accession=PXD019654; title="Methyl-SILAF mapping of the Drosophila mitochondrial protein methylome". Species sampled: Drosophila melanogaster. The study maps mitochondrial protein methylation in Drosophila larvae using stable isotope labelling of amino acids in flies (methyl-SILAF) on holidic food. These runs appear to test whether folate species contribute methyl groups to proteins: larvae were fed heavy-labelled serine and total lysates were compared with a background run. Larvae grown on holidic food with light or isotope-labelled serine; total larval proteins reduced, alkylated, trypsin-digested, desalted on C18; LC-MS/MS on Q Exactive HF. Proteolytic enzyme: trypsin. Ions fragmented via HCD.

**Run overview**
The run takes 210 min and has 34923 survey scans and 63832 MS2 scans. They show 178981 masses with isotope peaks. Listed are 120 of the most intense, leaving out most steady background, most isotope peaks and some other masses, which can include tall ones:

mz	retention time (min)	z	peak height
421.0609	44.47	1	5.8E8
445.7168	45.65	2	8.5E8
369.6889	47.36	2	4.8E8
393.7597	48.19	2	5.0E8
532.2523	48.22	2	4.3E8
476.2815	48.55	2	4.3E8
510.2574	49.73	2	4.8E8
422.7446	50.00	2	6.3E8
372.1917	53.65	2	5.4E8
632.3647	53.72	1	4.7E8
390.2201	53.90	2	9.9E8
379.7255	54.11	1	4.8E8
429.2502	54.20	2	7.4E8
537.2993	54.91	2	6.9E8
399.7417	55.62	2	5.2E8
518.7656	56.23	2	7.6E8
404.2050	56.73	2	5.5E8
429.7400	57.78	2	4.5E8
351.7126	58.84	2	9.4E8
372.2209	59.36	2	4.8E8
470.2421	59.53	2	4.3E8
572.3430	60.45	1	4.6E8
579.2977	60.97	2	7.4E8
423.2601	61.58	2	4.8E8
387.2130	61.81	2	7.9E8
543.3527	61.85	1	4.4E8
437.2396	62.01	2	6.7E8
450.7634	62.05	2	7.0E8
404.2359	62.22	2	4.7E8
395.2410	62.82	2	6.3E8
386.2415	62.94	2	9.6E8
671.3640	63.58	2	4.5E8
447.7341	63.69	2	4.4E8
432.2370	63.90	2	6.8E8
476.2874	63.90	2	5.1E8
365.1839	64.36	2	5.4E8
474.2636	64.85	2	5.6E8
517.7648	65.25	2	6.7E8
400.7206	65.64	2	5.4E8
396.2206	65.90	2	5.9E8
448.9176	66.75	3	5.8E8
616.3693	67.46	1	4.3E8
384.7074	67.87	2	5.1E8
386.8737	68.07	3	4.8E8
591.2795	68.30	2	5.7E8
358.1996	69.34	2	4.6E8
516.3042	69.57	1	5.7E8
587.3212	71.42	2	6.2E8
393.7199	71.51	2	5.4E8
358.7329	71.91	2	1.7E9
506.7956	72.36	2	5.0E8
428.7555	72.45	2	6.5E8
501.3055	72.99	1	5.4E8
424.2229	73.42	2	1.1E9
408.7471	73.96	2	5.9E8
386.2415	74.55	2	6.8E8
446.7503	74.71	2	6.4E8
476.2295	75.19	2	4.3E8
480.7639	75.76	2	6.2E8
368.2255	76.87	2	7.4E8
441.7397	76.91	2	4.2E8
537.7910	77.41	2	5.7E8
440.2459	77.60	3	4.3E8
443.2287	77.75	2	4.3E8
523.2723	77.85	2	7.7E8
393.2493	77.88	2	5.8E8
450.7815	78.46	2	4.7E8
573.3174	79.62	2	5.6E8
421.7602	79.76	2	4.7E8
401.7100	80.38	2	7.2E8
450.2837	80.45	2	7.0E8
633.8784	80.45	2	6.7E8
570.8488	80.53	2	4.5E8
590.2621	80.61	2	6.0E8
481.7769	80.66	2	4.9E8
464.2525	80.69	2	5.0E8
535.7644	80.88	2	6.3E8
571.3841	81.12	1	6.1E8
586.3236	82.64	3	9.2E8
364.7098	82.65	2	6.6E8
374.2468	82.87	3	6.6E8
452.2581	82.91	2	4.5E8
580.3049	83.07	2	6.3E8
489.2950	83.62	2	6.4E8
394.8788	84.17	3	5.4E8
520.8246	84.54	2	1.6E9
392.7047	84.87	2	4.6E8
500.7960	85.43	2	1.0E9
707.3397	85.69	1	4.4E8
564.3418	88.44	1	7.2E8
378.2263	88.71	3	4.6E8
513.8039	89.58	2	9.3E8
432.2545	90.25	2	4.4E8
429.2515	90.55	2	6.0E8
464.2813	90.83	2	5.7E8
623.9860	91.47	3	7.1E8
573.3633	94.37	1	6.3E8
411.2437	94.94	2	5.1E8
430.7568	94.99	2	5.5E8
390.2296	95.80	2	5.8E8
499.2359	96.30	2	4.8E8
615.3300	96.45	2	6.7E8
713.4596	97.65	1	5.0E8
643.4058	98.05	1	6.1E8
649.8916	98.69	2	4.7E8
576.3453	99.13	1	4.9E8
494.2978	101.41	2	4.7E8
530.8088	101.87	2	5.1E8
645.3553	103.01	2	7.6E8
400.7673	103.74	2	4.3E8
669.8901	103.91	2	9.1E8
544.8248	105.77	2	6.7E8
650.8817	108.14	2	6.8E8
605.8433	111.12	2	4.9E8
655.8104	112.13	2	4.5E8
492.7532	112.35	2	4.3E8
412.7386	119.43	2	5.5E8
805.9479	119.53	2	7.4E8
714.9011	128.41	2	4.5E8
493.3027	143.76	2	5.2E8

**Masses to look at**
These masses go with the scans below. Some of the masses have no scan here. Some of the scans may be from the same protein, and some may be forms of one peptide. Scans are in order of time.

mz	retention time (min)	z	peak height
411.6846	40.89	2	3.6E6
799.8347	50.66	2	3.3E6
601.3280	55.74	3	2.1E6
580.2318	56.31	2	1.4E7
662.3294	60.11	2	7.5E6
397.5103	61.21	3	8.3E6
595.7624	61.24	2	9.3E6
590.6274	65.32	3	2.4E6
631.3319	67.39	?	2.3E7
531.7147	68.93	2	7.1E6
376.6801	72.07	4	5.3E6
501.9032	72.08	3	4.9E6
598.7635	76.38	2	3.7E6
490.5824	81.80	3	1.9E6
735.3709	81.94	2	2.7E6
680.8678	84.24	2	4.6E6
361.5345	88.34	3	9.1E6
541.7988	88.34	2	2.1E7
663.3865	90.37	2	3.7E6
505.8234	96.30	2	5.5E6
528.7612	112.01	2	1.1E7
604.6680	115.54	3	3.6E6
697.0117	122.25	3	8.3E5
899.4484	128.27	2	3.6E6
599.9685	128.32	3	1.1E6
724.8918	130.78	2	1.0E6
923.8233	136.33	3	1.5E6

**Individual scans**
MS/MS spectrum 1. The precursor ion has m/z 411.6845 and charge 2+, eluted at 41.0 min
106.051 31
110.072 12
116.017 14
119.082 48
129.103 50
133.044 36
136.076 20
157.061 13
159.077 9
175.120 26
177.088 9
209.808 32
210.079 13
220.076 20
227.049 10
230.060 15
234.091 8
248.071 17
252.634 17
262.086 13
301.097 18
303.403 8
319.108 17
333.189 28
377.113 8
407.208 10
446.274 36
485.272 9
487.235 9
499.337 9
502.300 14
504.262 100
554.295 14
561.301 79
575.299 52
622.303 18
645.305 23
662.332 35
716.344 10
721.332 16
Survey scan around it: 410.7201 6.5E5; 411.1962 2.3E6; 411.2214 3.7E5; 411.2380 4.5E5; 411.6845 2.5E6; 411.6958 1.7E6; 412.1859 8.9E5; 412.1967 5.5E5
Explained peaks: 175.120 = y1 +R; 407.208 = y3 +MT; 504.262 = y4 +P; 252.634 = y4²⁺; 575.299 = y5 +A; 662.332 = y6 +S; 248.071 = b2 +C[Carbamidomethyl]S; 319.108 = b3 +A; 487.235 = y4-NH3; 645.305 = y6-NH3; 230.060 = b2-H2O; 301.097 = b3-H2O; 133.044 = a1; 220.076 = a2; 159.077 = internal SA
Peptide call: C[Carbamidomethyl]SAPMTR
Estimated confidence: 0.99
Source protein: GEO08987p1 (Dmel\CG5323, Q7JVK8)
Probable second peptide in the scan: TC[Carbamidomethyl]DIASR/2 at m/z 411.70, with 262.086 = b2; 333.189 = y3; 377.113 = b3; 446.274 = y4; 561.301 = y5; 721.332 = y6

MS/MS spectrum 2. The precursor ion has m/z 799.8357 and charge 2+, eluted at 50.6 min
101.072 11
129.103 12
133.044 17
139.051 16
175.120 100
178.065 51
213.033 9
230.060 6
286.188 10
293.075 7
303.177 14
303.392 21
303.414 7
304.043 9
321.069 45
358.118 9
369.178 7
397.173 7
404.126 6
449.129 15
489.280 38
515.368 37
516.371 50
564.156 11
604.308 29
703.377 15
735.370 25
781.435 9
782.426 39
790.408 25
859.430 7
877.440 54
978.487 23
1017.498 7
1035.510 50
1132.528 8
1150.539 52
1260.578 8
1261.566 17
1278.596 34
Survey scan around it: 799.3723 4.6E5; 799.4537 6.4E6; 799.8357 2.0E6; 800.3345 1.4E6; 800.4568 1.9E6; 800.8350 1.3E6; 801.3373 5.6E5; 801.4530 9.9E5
Explained peaks: 175.120 = y1 +R; 303.177 = y2 +Q; 489.280 = y4 +SV; 604.308 = y5 +D; 703.377 = y6 +V; 790.408 = y7 +S; 877.440 = y8 +S; 978.487 = y9 +T; 1035.510 = y10 +G; 1150.539 = y11 +D; 1278.596 = y12 +Q; 321.069 = b2 +C[Carbamidomethyl]C[Carbamidomethyl]; 449.129 = b3 +Q; 564.156 = b4 +D; 859.430 = y8-H2O; 1017.498 = y10-H2O; 1132.528 = y11-H2O; 1260.578 = y12-H2O; 1261.566 = y12-NH3; 133.044 = a1; 293.075 = a2; 404.126 = internal C[Carbamidomethyl]QD; 101.072 = immonium Q
Peptide call: C[Carbamidomethyl]C[Carbamidomethyl]QDGTSSVDSVQR
Estimated confidence: 0.99
Source protein: GEO08987p1 (Dmel\CG5323, Q7JVK8)

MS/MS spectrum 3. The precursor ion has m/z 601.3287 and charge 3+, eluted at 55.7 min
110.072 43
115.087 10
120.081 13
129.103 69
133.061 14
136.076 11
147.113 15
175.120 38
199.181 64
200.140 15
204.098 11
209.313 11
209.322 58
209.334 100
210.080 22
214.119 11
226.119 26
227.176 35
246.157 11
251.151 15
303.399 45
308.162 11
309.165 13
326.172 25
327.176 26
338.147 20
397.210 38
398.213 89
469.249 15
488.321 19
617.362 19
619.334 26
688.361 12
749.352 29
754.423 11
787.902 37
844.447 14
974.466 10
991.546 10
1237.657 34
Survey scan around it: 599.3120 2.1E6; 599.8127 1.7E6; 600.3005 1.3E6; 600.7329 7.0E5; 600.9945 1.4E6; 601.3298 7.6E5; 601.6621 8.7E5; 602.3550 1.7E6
Explained peaks: 175.120 = y1 +R; 488.321 = y4 +TVI; 617.362 = y5 +E; 754.423 = y6 +H; 1237.657 = y10; 619.334 = y10²⁺; 787.902 = y13²⁺ +AEH; 844.447 = y14²⁺ +L; 227.176 = b2 +IL; 199.181 = a2; 338.147 = internal AEH; 110.072 = immonium H
Peptide call: ILAEHPKEEHETVIR selected as M+1
Estimated confidence: 0.99
Source protein: GM14286p (Pdp, Q9W3Q1)

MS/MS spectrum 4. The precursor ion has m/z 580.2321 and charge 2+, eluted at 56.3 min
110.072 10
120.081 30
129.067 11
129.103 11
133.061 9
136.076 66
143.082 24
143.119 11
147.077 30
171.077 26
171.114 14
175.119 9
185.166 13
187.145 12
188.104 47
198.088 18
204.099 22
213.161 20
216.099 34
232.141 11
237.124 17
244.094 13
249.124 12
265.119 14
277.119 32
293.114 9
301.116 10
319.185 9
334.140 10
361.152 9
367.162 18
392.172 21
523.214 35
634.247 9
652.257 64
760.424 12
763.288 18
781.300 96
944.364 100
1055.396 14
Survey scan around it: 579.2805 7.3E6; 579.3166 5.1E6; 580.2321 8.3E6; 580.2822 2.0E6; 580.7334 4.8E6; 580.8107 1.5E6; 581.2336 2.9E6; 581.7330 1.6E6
Explained peaks: 175.119 = y1 +R; 232.141 = y2 +G; 392.172 = y3 +C[Carbamidomethyl]; 523.214 = y4 +M; 652.257 = y5 +E; 781.300 = y6 +E; 944.364 = y7 +Y; 216.099 = b2 +NT; 634.247 = y5-H2O; 763.288 = y6-H2O; 198.088 = b2-H2O; 361.152 = b3-H2O; 188.104 = a2; 237.124 = internal TY-CO; 265.119 = internal TY; 293.114 = internal YE; 136.076 = immonium Y
Peptide call: NTYEEMC[Carbamidomethyl]GR
Estimated confidence: 0.99
Source protein: ATP-dependent Clp protease proteolytic subunit (CG5045, A0AN48)

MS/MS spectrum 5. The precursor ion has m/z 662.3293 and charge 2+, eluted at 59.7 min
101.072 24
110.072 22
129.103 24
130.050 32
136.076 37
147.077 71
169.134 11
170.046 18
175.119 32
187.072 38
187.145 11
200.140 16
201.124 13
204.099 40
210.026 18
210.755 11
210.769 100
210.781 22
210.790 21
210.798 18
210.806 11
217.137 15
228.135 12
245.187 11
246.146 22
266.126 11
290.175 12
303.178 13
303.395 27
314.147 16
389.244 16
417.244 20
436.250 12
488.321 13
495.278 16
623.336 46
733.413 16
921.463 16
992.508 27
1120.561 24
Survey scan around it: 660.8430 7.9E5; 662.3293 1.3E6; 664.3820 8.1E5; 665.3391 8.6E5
Explained peaks: 147.077 = y1 +Q; 204.099 = y2 +G; 495.278 = b4; 623.336 = b5 +Q; 921.463 = b9; 992.508 = b10 +A; 1120.561 = b11 +Q; 130.050 = y1-NH3; 187.072 = y2-NH3; 314.147 = y3-H2O; 217.137 = a2; 101.072 = immonium Q; 110.072 = immonium H
Peptide call: IMIHQPSGGAQGQ
Estimated confidence: 0.99
Source protein: ATP-dependent Clp protease proteolytic subunit (CG5045, A0AN48)

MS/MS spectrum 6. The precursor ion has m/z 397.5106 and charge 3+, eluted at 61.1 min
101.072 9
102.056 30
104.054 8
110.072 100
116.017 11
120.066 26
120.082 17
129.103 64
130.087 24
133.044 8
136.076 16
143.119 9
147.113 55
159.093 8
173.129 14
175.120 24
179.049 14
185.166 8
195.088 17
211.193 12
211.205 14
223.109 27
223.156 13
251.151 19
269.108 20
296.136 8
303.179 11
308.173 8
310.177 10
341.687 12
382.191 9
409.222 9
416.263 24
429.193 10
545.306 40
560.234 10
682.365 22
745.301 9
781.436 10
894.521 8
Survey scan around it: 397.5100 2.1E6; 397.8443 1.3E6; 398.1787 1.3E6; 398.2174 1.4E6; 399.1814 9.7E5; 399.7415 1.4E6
Explained peaks: no ion series assigned
Peptide call: unidentified

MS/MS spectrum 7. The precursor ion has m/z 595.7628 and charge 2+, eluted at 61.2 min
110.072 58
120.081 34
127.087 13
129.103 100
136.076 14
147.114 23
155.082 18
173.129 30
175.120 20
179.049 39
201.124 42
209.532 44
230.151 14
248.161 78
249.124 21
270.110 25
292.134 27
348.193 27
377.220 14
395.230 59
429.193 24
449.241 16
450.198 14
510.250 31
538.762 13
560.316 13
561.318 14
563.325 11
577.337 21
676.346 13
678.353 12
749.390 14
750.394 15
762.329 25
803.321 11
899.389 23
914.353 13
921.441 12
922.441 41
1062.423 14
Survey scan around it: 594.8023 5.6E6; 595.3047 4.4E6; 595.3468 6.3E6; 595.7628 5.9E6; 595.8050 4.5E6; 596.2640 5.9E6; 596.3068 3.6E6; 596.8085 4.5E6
Explained peaks: 179.049 = y1 +C[Carbamidomethyl]; 292.134 = y2 +L; 429.193 = y3 +H; 803.321 = y6 +NEM; 1062.423 = y8 +MQ; 762.329 = b6; 899.389 = b7 +H; 450.198 = b7²⁺; 914.353 = y7-NH3; 110.072 = immonium H
Peptide call: KMQNEMHLC[Carbamidomethyl]
Estimated confidence: 0.99
Source protein: GEO08987p1 (Dmel\CG5323, Q7JVK8)

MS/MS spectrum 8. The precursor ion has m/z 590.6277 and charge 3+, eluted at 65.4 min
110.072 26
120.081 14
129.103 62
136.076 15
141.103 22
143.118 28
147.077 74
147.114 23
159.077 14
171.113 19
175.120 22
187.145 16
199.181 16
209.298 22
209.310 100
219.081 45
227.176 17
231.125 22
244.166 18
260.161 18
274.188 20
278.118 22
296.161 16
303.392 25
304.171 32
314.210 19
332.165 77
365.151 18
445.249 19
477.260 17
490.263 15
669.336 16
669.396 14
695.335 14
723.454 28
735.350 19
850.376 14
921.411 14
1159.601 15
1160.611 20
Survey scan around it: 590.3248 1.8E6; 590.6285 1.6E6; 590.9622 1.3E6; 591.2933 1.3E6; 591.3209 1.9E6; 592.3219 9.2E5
Explained peaks: 175.120 = y1 +R; 274.188 = y2 +V; 490.263 = y4 +SE; 735.350 = y6 +NM; 850.376 = y7 +D; 921.411 = y8 +A; 110.072 = immonium H
Peptide call: KLNIEHNADNMSEVR
Estimated confidence: 0.90
Source protein: GM14286p (Pdp, Q9W3Q1)

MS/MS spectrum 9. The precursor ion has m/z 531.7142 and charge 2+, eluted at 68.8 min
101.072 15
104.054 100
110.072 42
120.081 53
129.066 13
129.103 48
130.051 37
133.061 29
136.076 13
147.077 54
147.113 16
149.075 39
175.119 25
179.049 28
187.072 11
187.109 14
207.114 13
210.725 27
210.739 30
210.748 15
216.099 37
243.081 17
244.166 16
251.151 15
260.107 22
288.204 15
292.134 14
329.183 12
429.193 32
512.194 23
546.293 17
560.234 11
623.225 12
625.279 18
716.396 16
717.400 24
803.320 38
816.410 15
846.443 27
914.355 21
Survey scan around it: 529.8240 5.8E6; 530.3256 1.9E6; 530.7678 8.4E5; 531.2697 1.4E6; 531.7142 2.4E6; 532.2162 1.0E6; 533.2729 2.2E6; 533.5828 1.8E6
Compared with scan 7, this peptide measures about 128.10 Da lighter. Recurring here: that scan's y1, y2, y3 and y6.
Explained peaks: 179.049 = y1 +C[Carbamidomethyl]; 292.134 = y2 +L; 429.193 = y3 +H; 560.234 = y4 +M; 803.320 = y6 +NE; 260.107 = b2 +MQ; 914.355 = y7-NH3; 243.081 = b2-NH3; 512.194 = internal NEMH; 101.072 = immonium Q; 104.054 = immonium M; 110.072 = immonium H
Peptide call: MQNEMHLC[Carbamidomethyl]
Estimated confidence: 0.99
Source protein: GEO08987p1 (Dmel\CG5323, Q7JVK8)

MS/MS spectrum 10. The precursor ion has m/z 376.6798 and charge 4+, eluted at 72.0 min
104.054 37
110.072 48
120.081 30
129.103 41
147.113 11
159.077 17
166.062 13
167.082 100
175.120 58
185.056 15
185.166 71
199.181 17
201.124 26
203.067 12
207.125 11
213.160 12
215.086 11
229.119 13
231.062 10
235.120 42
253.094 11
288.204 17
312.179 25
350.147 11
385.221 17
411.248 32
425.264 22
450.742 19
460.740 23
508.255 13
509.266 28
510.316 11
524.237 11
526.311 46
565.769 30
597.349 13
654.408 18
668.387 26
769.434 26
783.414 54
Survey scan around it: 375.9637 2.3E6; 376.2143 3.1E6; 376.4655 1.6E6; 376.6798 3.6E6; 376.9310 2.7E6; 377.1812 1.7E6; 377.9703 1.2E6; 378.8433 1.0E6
Explained peaks: 175.120 = y1 +R; 288.204 = y2 +L; 425.264 = y3 +H; 526.311 = y4 +T; 654.408 = y5 +K; 769.434 = y6 +D; 385.221 = y6²⁺; 450.742 = y7²⁺ +M; 508.255 = y8²⁺ +D; 565.769 = y9²⁺ +D; 104.054 = immonium M; 110.072 = immonium H
Peptide call: EMIDDMDKTHLR
Estimated confidence: 0.99
Source protein: GEO08987p1 (Dmel\CG5323, Q7JVK8)

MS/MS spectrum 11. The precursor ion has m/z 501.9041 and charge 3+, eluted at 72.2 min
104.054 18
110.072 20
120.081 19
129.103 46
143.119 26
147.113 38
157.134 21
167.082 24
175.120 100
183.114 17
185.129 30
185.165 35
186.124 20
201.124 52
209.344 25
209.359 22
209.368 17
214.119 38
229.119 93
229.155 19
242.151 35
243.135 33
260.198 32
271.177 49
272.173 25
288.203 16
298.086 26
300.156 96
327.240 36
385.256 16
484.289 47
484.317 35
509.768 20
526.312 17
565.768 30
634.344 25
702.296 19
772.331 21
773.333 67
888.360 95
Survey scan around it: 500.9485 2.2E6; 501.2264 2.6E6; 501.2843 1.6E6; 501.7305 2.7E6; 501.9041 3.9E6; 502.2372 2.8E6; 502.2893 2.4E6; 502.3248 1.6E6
The same neutral mass as scan 10, at another charge and at about the same time. Shared peaks include scan 10's y1, y2, y4 and y9²⁺.
Explained peaks: 175.120 = y1 +R; 288.203 = y2 +L; 526.312 = y4 +TH; 565.768 = y9²⁺; 271.177 = y2-NH3; 104.054 = immonium M; 110.072 = immonium H
Peptide call: EMIDDMDKTHLR
Estimated confidence: 0.60
Could also be: something else (0.40)
Source protein: GEO08987p1 (Dmel\CG5323, Q7JVK8), if the peptide is right

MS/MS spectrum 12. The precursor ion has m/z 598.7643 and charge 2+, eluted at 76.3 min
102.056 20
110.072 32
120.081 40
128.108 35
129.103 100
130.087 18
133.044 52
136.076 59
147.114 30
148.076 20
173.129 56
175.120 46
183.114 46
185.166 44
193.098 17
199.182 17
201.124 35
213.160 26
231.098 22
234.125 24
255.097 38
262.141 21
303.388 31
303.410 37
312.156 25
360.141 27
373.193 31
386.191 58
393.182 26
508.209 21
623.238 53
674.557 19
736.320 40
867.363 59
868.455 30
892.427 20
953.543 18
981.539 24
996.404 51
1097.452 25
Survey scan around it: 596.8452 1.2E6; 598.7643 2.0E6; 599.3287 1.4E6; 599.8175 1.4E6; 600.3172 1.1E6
Explained peaks: 147.114 = y1 +K; 262.141 = y2 +D; 393.182 = y3 +M; 508.209 = y4 +D; 623.238 = y5 +D; 736.320 = y6 +I; 867.363 = y7 +M; 996.404 = y8 +E; 1097.452 = y9 +T; 201.124 = b2 +VT; 129.103 = y1-H2O; 130.087 = y1-NH3; 183.114 = b2-H2O; 312.156 = b3-H2O; 173.129 = a2; 102.056 = immonium E
Peptide call: VTEMIDDMDK
Estimated confidence: 0.99
Source protein: GEO08987p1 (Dmel\CG5323, Q7JVK8)

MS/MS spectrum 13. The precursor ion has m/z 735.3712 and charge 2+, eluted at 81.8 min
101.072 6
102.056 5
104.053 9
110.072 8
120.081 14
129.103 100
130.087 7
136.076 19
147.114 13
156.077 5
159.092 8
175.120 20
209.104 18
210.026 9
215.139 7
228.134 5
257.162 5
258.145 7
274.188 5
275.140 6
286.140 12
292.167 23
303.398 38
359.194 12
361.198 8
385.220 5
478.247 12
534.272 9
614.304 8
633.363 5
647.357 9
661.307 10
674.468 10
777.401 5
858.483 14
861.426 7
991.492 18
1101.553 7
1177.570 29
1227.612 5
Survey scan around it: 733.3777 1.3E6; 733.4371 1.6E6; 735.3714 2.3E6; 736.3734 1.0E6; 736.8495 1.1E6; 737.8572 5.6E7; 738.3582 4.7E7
Explained peaks: 147.114 = y1 +K; 534.272 = y4 +MQQ; 647.357 = y5 +I; 991.492 = y8 +SQE; 1177.570 = y9 +W; 292.167 = b2 +YK; 478.247 = b3 +W; 129.103 = y1-H2O; 130.087 = y1-NH3; 257.162 = y2-H2O; 258.145 = y2-NH3; 385.220 = y3-H2O; 275.140 = b2-NH3; 101.072 = immonium Q; 102.056 = immonium E; 104.053 = immonium M; 136.076 = immonium Y; 159.092 = immonium W
Peptide call: YKWSQEIMQQK selected as M+1
Estimated confidence: 0.99
Source protein: GM14286p (Pdp, Q9W3Q1)

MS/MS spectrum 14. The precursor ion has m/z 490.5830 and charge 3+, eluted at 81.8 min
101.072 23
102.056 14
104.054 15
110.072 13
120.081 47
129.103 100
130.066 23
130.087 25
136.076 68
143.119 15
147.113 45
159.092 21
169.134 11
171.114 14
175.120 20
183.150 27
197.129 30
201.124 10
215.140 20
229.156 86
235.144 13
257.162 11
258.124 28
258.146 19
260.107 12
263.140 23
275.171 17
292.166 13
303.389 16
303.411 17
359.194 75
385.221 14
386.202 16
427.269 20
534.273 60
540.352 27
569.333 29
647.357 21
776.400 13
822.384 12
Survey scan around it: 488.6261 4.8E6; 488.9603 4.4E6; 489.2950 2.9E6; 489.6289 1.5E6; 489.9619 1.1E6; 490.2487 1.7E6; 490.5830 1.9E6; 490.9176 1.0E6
Explained peaks: 147.113 = y1 +K; 275.171 = y2 +Q; 534.273 = y4 +MQ; 647.357 = y5 +I; 776.400 = y6 +E; 292.166 = b2 +YK; 822.384 = b6; 129.103 = y1-H2O; 130.087 = y1-NH3; 257.162 = y2-H2O; 258.146 = y2-NH3; 385.221 = y3-H2O; 386.202 = y3-NH3; 101.072 = immonium Q; 102.056 = immonium E; 104.054 = immonium M; 136.076 = immonium Y; 159.092 = immonium W
Peptide call: YKWSQEIMQQK selected as M+1
Estimated confidence: 0.99
Source protein: GM14286p (Pdp, Q9W3Q1)

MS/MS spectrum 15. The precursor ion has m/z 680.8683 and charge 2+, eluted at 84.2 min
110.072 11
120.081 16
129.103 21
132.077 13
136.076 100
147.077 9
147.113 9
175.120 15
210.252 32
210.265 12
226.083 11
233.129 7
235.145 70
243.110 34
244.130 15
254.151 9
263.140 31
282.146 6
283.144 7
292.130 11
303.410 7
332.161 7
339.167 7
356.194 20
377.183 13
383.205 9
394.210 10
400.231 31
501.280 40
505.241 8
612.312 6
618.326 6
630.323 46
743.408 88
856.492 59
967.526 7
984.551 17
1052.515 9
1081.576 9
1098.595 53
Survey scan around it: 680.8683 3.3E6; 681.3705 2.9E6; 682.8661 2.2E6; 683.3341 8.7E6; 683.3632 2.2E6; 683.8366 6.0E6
Explained peaks: 175.120 = y1 +R; 400.231 = y3 +PQ; 501.280 = y4 +T; 630.323 = y5 +E; 743.408 = y6 +L; 856.492 = y7 +L; 984.551 = y8 +Q; 1098.595 = y9 +N; 263.140 = b2 +YV; 377.183 = b3 +N; 505.241 = b4 +Q; 618.326 = b5 +L; 383.205 = y3-NH3; 612.312 = y5-H2O; 967.526 = y8-NH3; 1081.576 = y9-NH3; 235.145 = a2; 243.110 = internal NQ; 356.194 = internal NQL; 136.076 = immonium Y
Peptide call: YVNQLLETPQR
Estimated confidence: 0.99
Source protein: GM14286p (Pdp, Q9W3Q1)

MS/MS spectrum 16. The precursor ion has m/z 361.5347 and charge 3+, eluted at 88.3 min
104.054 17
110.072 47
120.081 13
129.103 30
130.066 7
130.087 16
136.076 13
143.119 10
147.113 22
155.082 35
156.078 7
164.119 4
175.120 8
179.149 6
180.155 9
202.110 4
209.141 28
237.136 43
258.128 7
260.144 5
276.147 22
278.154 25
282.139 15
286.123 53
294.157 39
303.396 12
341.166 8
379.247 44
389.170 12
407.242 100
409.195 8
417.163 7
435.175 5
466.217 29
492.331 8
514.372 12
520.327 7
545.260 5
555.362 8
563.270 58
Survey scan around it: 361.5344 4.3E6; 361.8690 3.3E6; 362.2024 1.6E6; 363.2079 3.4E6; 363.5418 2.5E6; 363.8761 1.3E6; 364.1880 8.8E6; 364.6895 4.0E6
Explained peaks: 147.113 = y1 +K; 278.154 = y2 +M; 409.195 = y3 +M; 466.217 = y4 +G; 563.270 = y5 +P; 282.139 = y5²⁺; 237.136 = b2 +HV; 294.157 = b3 +G; 407.242 = b4 +L; 520.327 = b5 +I; 129.103 = y1-H2O; 130.087 = y1-NH3; 260.144 = y2-H2O; 276.147 = b3-H2O; 209.141 = a2; 379.247 = a4; 492.331 = a5; 155.082 = internal PG; 286.123 = internal PGM; 417.163 = internal PGMM; 104.054 = immonium M; 110.072 = immonium H
Peptide call: HVGLIPGMMK
Estimated confidence: 0.99
Source protein: GEO08987p1 (Dmel\CG5323, Q7JVK8)

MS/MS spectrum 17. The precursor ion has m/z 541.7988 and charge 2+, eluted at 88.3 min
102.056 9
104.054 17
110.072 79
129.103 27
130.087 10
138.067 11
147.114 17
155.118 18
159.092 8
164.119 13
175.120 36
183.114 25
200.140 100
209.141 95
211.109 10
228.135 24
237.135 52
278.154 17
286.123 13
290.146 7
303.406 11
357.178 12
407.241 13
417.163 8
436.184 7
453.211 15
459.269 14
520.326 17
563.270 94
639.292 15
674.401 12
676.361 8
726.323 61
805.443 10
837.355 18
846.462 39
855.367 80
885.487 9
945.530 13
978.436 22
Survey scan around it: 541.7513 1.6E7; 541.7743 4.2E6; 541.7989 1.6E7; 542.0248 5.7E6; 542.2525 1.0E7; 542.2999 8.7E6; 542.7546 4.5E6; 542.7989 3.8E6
The same neutral mass as scan 16, in a different charge state and at about the same time. Recurring here: scan 16's b2, b4, b5, y1, y2 and y5.
Explained peaks: 147.114 = y1 +K; 278.154 = y2 +M; 563.270 = y5 +PGM; 676.361 = y6 +I; 846.462 = y8 +GL; 945.530 = y9 +V; 237.135 = b2 +HV; 407.241 = b4 +GL; 520.326 = b5 +I; 674.401 = b7 +PG; 805.443 = b8 +M; 129.103 = y1-H2O; 130.087 = y1-NH3; 209.141 = a2; 286.123 = internal PGM; 417.163 = internal PGMM; 104.054 = immonium M; 110.072 = immonium H
Peptide call: HVGLIPGMMK
Estimated confidence: 0.99
Source protein: GEO08987p1 (Dmel\CG5323, Q7JVK8)
Probable second peptide in the scan: NLESWYDR/2 at m/z 541.75, with 175.120 = y1; 228.135 = b2; 290.146 = y2; 357.178 = b3; 453.211 = y3; 639.292 = y4; 726.323 = y5; 855.367 = y6

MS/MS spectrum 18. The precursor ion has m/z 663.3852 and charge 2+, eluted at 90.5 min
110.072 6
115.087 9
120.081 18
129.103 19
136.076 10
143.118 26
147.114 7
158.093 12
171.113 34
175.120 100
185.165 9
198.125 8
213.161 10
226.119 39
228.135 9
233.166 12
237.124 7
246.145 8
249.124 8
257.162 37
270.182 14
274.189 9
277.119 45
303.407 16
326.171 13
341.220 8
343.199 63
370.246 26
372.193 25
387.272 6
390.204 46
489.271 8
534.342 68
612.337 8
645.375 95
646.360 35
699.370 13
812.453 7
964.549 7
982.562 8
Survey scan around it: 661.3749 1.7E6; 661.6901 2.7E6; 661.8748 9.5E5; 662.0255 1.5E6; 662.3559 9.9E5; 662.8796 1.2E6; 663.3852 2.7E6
Explained peaks: 246.145 = y2 +QV; 343.199 = y3 +P; 171.113 = b2 +AV; 982.562 = b10; 228.135 = y2-H2O; 326.171 = y3-NH3; 964.549 = b10-H2O; 143.118 = a2
Peptide call: AVLSKGPESIPQV selected as M+1
Estimated confidence: 0.55
Could also be: something else (0.45)
Source protein: GEO08987p1 (Dmel\CG5323, Q7JVK8), if the peptide is right

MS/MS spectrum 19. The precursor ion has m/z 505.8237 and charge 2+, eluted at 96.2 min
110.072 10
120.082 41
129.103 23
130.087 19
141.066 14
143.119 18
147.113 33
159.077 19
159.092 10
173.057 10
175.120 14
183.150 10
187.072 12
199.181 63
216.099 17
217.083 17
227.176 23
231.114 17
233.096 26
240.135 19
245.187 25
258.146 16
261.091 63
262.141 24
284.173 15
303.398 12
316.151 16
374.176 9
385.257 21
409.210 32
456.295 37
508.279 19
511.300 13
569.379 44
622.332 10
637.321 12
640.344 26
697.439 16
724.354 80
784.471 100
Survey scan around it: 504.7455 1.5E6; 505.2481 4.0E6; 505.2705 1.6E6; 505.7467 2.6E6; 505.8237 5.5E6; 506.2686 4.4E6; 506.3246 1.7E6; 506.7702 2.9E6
Explained peaks: 175.120 = y1 +R; 385.257 = y3 +PL; 456.295 = y4 +A; 569.379 = y5 +L; 697.439 = y6 +Q; 784.471 = y7 +S; 227.176 = b2 +LL; 199.181 = a2
Peptide call: LLSQLAPLR
Estimated confidence: 0.99
Source protein: GM14286p (Pdp, Q9W3Q1)
Probable second peptide in the scan: DGISEVFDK/2 at m/z 505.25, with 147.113 = y1; 173.057 = b2; 262.141 = y2; 409.210 = y3; 508.279 = y4; 637.321 = y5; 724.354 = y6

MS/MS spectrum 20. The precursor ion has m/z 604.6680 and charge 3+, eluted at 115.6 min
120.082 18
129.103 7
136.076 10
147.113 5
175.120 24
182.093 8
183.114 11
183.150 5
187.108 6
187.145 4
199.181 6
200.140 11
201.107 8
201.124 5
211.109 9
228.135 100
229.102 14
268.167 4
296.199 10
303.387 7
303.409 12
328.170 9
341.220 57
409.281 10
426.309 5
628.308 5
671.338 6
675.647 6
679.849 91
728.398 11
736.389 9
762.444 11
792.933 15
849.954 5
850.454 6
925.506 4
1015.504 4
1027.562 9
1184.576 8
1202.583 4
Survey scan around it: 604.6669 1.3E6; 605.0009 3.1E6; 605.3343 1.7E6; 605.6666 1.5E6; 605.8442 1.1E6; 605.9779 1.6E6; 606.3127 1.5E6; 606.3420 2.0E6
Explained peaks: 175.120 = y1 +R; 679.849 = y12²⁺; 736.389 = y13²⁺ +I; 792.933 = y14²⁺ +L; 849.954 = y15²⁺ +N; 228.135 = b2 +IN; 341.220 = b3 +L; 671.338 = y12-NH3²⁺; 211.109 = b2-NH3; 200.140 = a2; 201.107 = internal PM-CO; 229.102 = internal PM; 328.170 = internal PMV; 850.454 = y15²⁺ iso1
Peptide call: INLIPMVVEQTGRGER
Estimated confidence: 0.90
Source protein: ATP-dependent Clp protease proteolytic subunit (CG5045, A0AN48)

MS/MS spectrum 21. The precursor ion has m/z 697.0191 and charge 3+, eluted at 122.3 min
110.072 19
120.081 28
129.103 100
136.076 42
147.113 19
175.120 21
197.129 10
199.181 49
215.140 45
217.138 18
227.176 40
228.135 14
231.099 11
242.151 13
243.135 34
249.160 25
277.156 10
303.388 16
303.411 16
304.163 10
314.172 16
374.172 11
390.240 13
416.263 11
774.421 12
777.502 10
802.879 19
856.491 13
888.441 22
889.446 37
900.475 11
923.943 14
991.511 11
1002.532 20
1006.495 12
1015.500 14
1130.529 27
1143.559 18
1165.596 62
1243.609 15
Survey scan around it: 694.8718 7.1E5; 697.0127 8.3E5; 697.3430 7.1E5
Explained peaks: 175.120 = y1 +R; 900.475 = y7; 1015.500 = y8 +D; 1130.529 = y9 +D; 1243.609 = y10 +I; 802.879 = y13²⁺ +TEM; 243.135 = b2 +IE; 314.172 = b3 +A; 215.140 = a2; 242.151 = internal AAV; 110.072 = immonium H
Peptide call: IEAAVTEMIDDMDKTHLR selected as M+1
Estimated confidence: 0.90
Source protein: GEO08987p1 (Dmel\CG5323, Q7JVK8)

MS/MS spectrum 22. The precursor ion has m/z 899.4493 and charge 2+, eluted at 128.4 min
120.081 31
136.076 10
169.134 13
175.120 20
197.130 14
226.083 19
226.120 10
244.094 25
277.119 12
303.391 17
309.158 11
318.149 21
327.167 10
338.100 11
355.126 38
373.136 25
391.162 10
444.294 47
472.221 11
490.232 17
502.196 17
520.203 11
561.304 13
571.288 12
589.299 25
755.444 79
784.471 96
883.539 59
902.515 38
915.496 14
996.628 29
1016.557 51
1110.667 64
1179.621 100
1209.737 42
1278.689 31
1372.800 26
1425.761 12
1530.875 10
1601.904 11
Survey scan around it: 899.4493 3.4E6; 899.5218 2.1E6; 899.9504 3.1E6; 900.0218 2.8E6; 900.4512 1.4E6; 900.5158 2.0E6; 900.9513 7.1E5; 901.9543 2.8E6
Explained peaks: 175.120 = y1 +R; 444.294 = y4 +GVI; 755.444 = y7 +PVD; 902.515 = y8 +F; 1016.557 = y9 +N; 1179.621 = y10 +Y; 1278.689 = y11 +V; 1425.761 = y12 +F; 244.094 = b2 +EN; 373.136 = b3 +E; 520.203 = b4 +F; 226.083 = b2-H2O; 355.126 = b3-H2O; 502.196 = b4-H2O; 277.119 = internal EF; 391.162 = internal NEF; 490.232 = internal NEFV; 120.081 = immonium F; 136.076 = immonium Y
Peptide call: ENEFVYNFPVDGVIR
Estimated confidence: 0.99
Source protein: GM14286p (Pdp, Q9W3Q1)
Probable second peptide in the scan: VPAGTYVNIVPLNALTR/2 at m/z 899.52, with 197.130 = b2; 589.299 = b6; 784.471 = y7; 883.539 = y8; 915.496 = b9; 996.628 = y9; 1110.667 = y10; 1209.737 = y11; 1372.800 = y12; 1530.875 = y14; 1601.904 = y15

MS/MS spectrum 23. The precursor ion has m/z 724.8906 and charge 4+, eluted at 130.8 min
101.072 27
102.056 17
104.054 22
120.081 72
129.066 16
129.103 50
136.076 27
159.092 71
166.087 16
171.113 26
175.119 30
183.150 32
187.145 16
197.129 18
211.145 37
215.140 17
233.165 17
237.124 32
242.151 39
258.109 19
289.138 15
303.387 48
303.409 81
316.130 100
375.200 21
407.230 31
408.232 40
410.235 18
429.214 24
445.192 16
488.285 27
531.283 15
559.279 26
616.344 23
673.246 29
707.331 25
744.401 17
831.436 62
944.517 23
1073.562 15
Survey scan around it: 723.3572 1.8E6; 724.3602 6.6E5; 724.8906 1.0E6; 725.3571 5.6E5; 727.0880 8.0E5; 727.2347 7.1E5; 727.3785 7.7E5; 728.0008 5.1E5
Explained peaks: 175.119 = y1 +R; 375.200 = y3 +AE; 488.285 = y4 +L; 616.344 = y5 +Q; 744.401 = y6 +Q; 831.436 = y7 +S; 944.517 = y8 +I; 1073.562 = y9 +E; 101.072 = immonium Q; 102.056 = immonium E; 104.054 = immonium M
Peptide call: KILEPMRLPEGDTTLQEISQQLAER selected as M+1
Estimated confidence: 0.90
Source protein: GM14286p (Pdp, Q9W3Q1)

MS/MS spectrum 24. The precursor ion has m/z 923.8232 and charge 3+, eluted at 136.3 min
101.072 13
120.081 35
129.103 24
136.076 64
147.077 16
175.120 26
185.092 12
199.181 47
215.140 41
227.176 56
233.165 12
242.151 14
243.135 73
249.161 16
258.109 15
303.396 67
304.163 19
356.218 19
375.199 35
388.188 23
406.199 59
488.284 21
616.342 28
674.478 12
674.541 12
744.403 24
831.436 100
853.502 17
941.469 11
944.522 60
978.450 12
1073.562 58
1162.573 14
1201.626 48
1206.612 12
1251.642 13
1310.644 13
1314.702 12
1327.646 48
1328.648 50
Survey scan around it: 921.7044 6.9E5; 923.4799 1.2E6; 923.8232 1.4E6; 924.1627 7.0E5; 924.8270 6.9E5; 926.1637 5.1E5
Explained peaks: 175.120 = y1 +R; 304.163 = y2 +E; 375.199 = y3 +A; 488.284 = y4 +L; 616.342 = y5 +Q; 744.403 = y6 +Q; 831.436 = y7 +S; 944.522 = y8 +I; 1073.562 = y9 +E; 1201.626 = y10 +Q; 1314.702 = y11 +L; 1206.612 = y21²⁺; 227.176 = b2 +IL; 356.218 = b3 +E; 853.502 = b7; 1251.642 = b11; 199.181 = a2; 215.140 = internal TL; 242.151 = internal LQ; 243.135 = internal LE; 258.109 = internal QE; 101.072 = immonium Q
Peptide call: ILEPMRLPEGDTTLQEISQQLAER selected as M+2
Estimated confidence: 0.99
Source protein: GM14286p (Pdp, Q9W3Q1)

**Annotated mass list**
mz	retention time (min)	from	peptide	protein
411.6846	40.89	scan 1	C[Carbamidomethyl]SAPMTR	GEO08987p1 (Q7JVK8)
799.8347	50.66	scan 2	C[Carbamidomethyl]C[Carbamidomethyl]QDGTSSVDSVQR	GEO08987p1 (Q7JVK8)
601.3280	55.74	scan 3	ILAEHPKEEHETVIR selected as M+1	Pdp
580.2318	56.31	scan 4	NTYEEMC[Carbamidomethyl]GR	ATP-dependent Clp protease proteolytic subunit (A0AN48)
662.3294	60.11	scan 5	IMIHQPSGGAQGQ	ATP-dependent Clp protease proteolytic subunit (A0AN48)
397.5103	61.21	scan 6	unknown	-
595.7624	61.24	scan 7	KMQNEMHLC[Carbamidomethyl]	GEO08987p1 (Q7JVK8)
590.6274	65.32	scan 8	KLNIEHNADNMSEVR	Pdp
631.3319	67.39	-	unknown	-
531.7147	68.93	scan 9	MQNEMHLC[Carbamidomethyl]	GEO08987p1 (Q7JVK8)
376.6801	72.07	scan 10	EMIDDMDKTHLR	GEO08987p1 (Q7JVK8)
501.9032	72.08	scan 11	EMIDDMDKTHLR (uncertain)	GEO08987p1 (Q7JVK8), if the peptide is right
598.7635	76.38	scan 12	VTEMIDDMDK	GEO08987p1 (Q7JVK8)
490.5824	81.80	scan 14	YKWSQEIMQQK selected as M+1	Pdp
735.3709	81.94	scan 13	YKWSQEIMQQK selected as M+1	Pdp
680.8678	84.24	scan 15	YVNQLLETPQR	Pdp
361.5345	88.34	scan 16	HVGLIPGMMK	GEO08987p1 (Q7JVK8)
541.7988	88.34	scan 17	HVGLIPGMMK	GEO08987p1 (Q7JVK8)
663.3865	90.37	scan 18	AVLSKGPESIPQV selected as M+1 (uncertain)	GEO08987p1 (Q7JVK8), if the peptide is right
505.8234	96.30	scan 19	LLSQLAPLR	Pdp
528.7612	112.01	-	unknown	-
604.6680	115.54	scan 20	INLIPMVVEQTGRGER	ATP-dependent Clp protease proteolytic subunit (A0AN48)
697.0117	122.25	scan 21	IEAAVTEMIDDMDKTHLR selected as M+1	GEO08987p1 (Q7JVK8)
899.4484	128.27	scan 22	ENEFVYNFPVDGVIR	Pdp
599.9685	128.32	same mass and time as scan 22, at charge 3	ENEFVYNFPVDGVIR	Pdp
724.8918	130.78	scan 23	KILEPMRLPEGDTTLQEISQQLAER selected as M+1	Pdp
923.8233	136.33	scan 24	ILEPMRLPEGDTTLQEISQQLAER selected as M+2	Pdp

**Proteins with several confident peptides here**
- Scans 1, 2, 7, 9, 10, 12, 16, 17 and 21: 8 peptides of GEO08987p1 (Dmel\CG5323, Q7JVK8). These scans cover residues 9-35, 39-52, 57-63 and 121-130 of its 146 residues. Scans 11 and 18 may belong here too.
- Scans 3, 8, 13, 14, 15, 19, 22, 23 and 24: 8 peptides of GM14286p (Pdp, Q9W3Q1). These scans cover residues 45-59, 160-170, 245-259, 261-275, 279-287, 294-304 and 370-394 of its 475 residues.
- Scans 4, 5 and 20: 3 peptides of ATP-dependent Clp protease proteolytic subunit (CG5045, A0AN48). These scans cover residues 27-42, 146-158 and 186-194 of its 253 residues.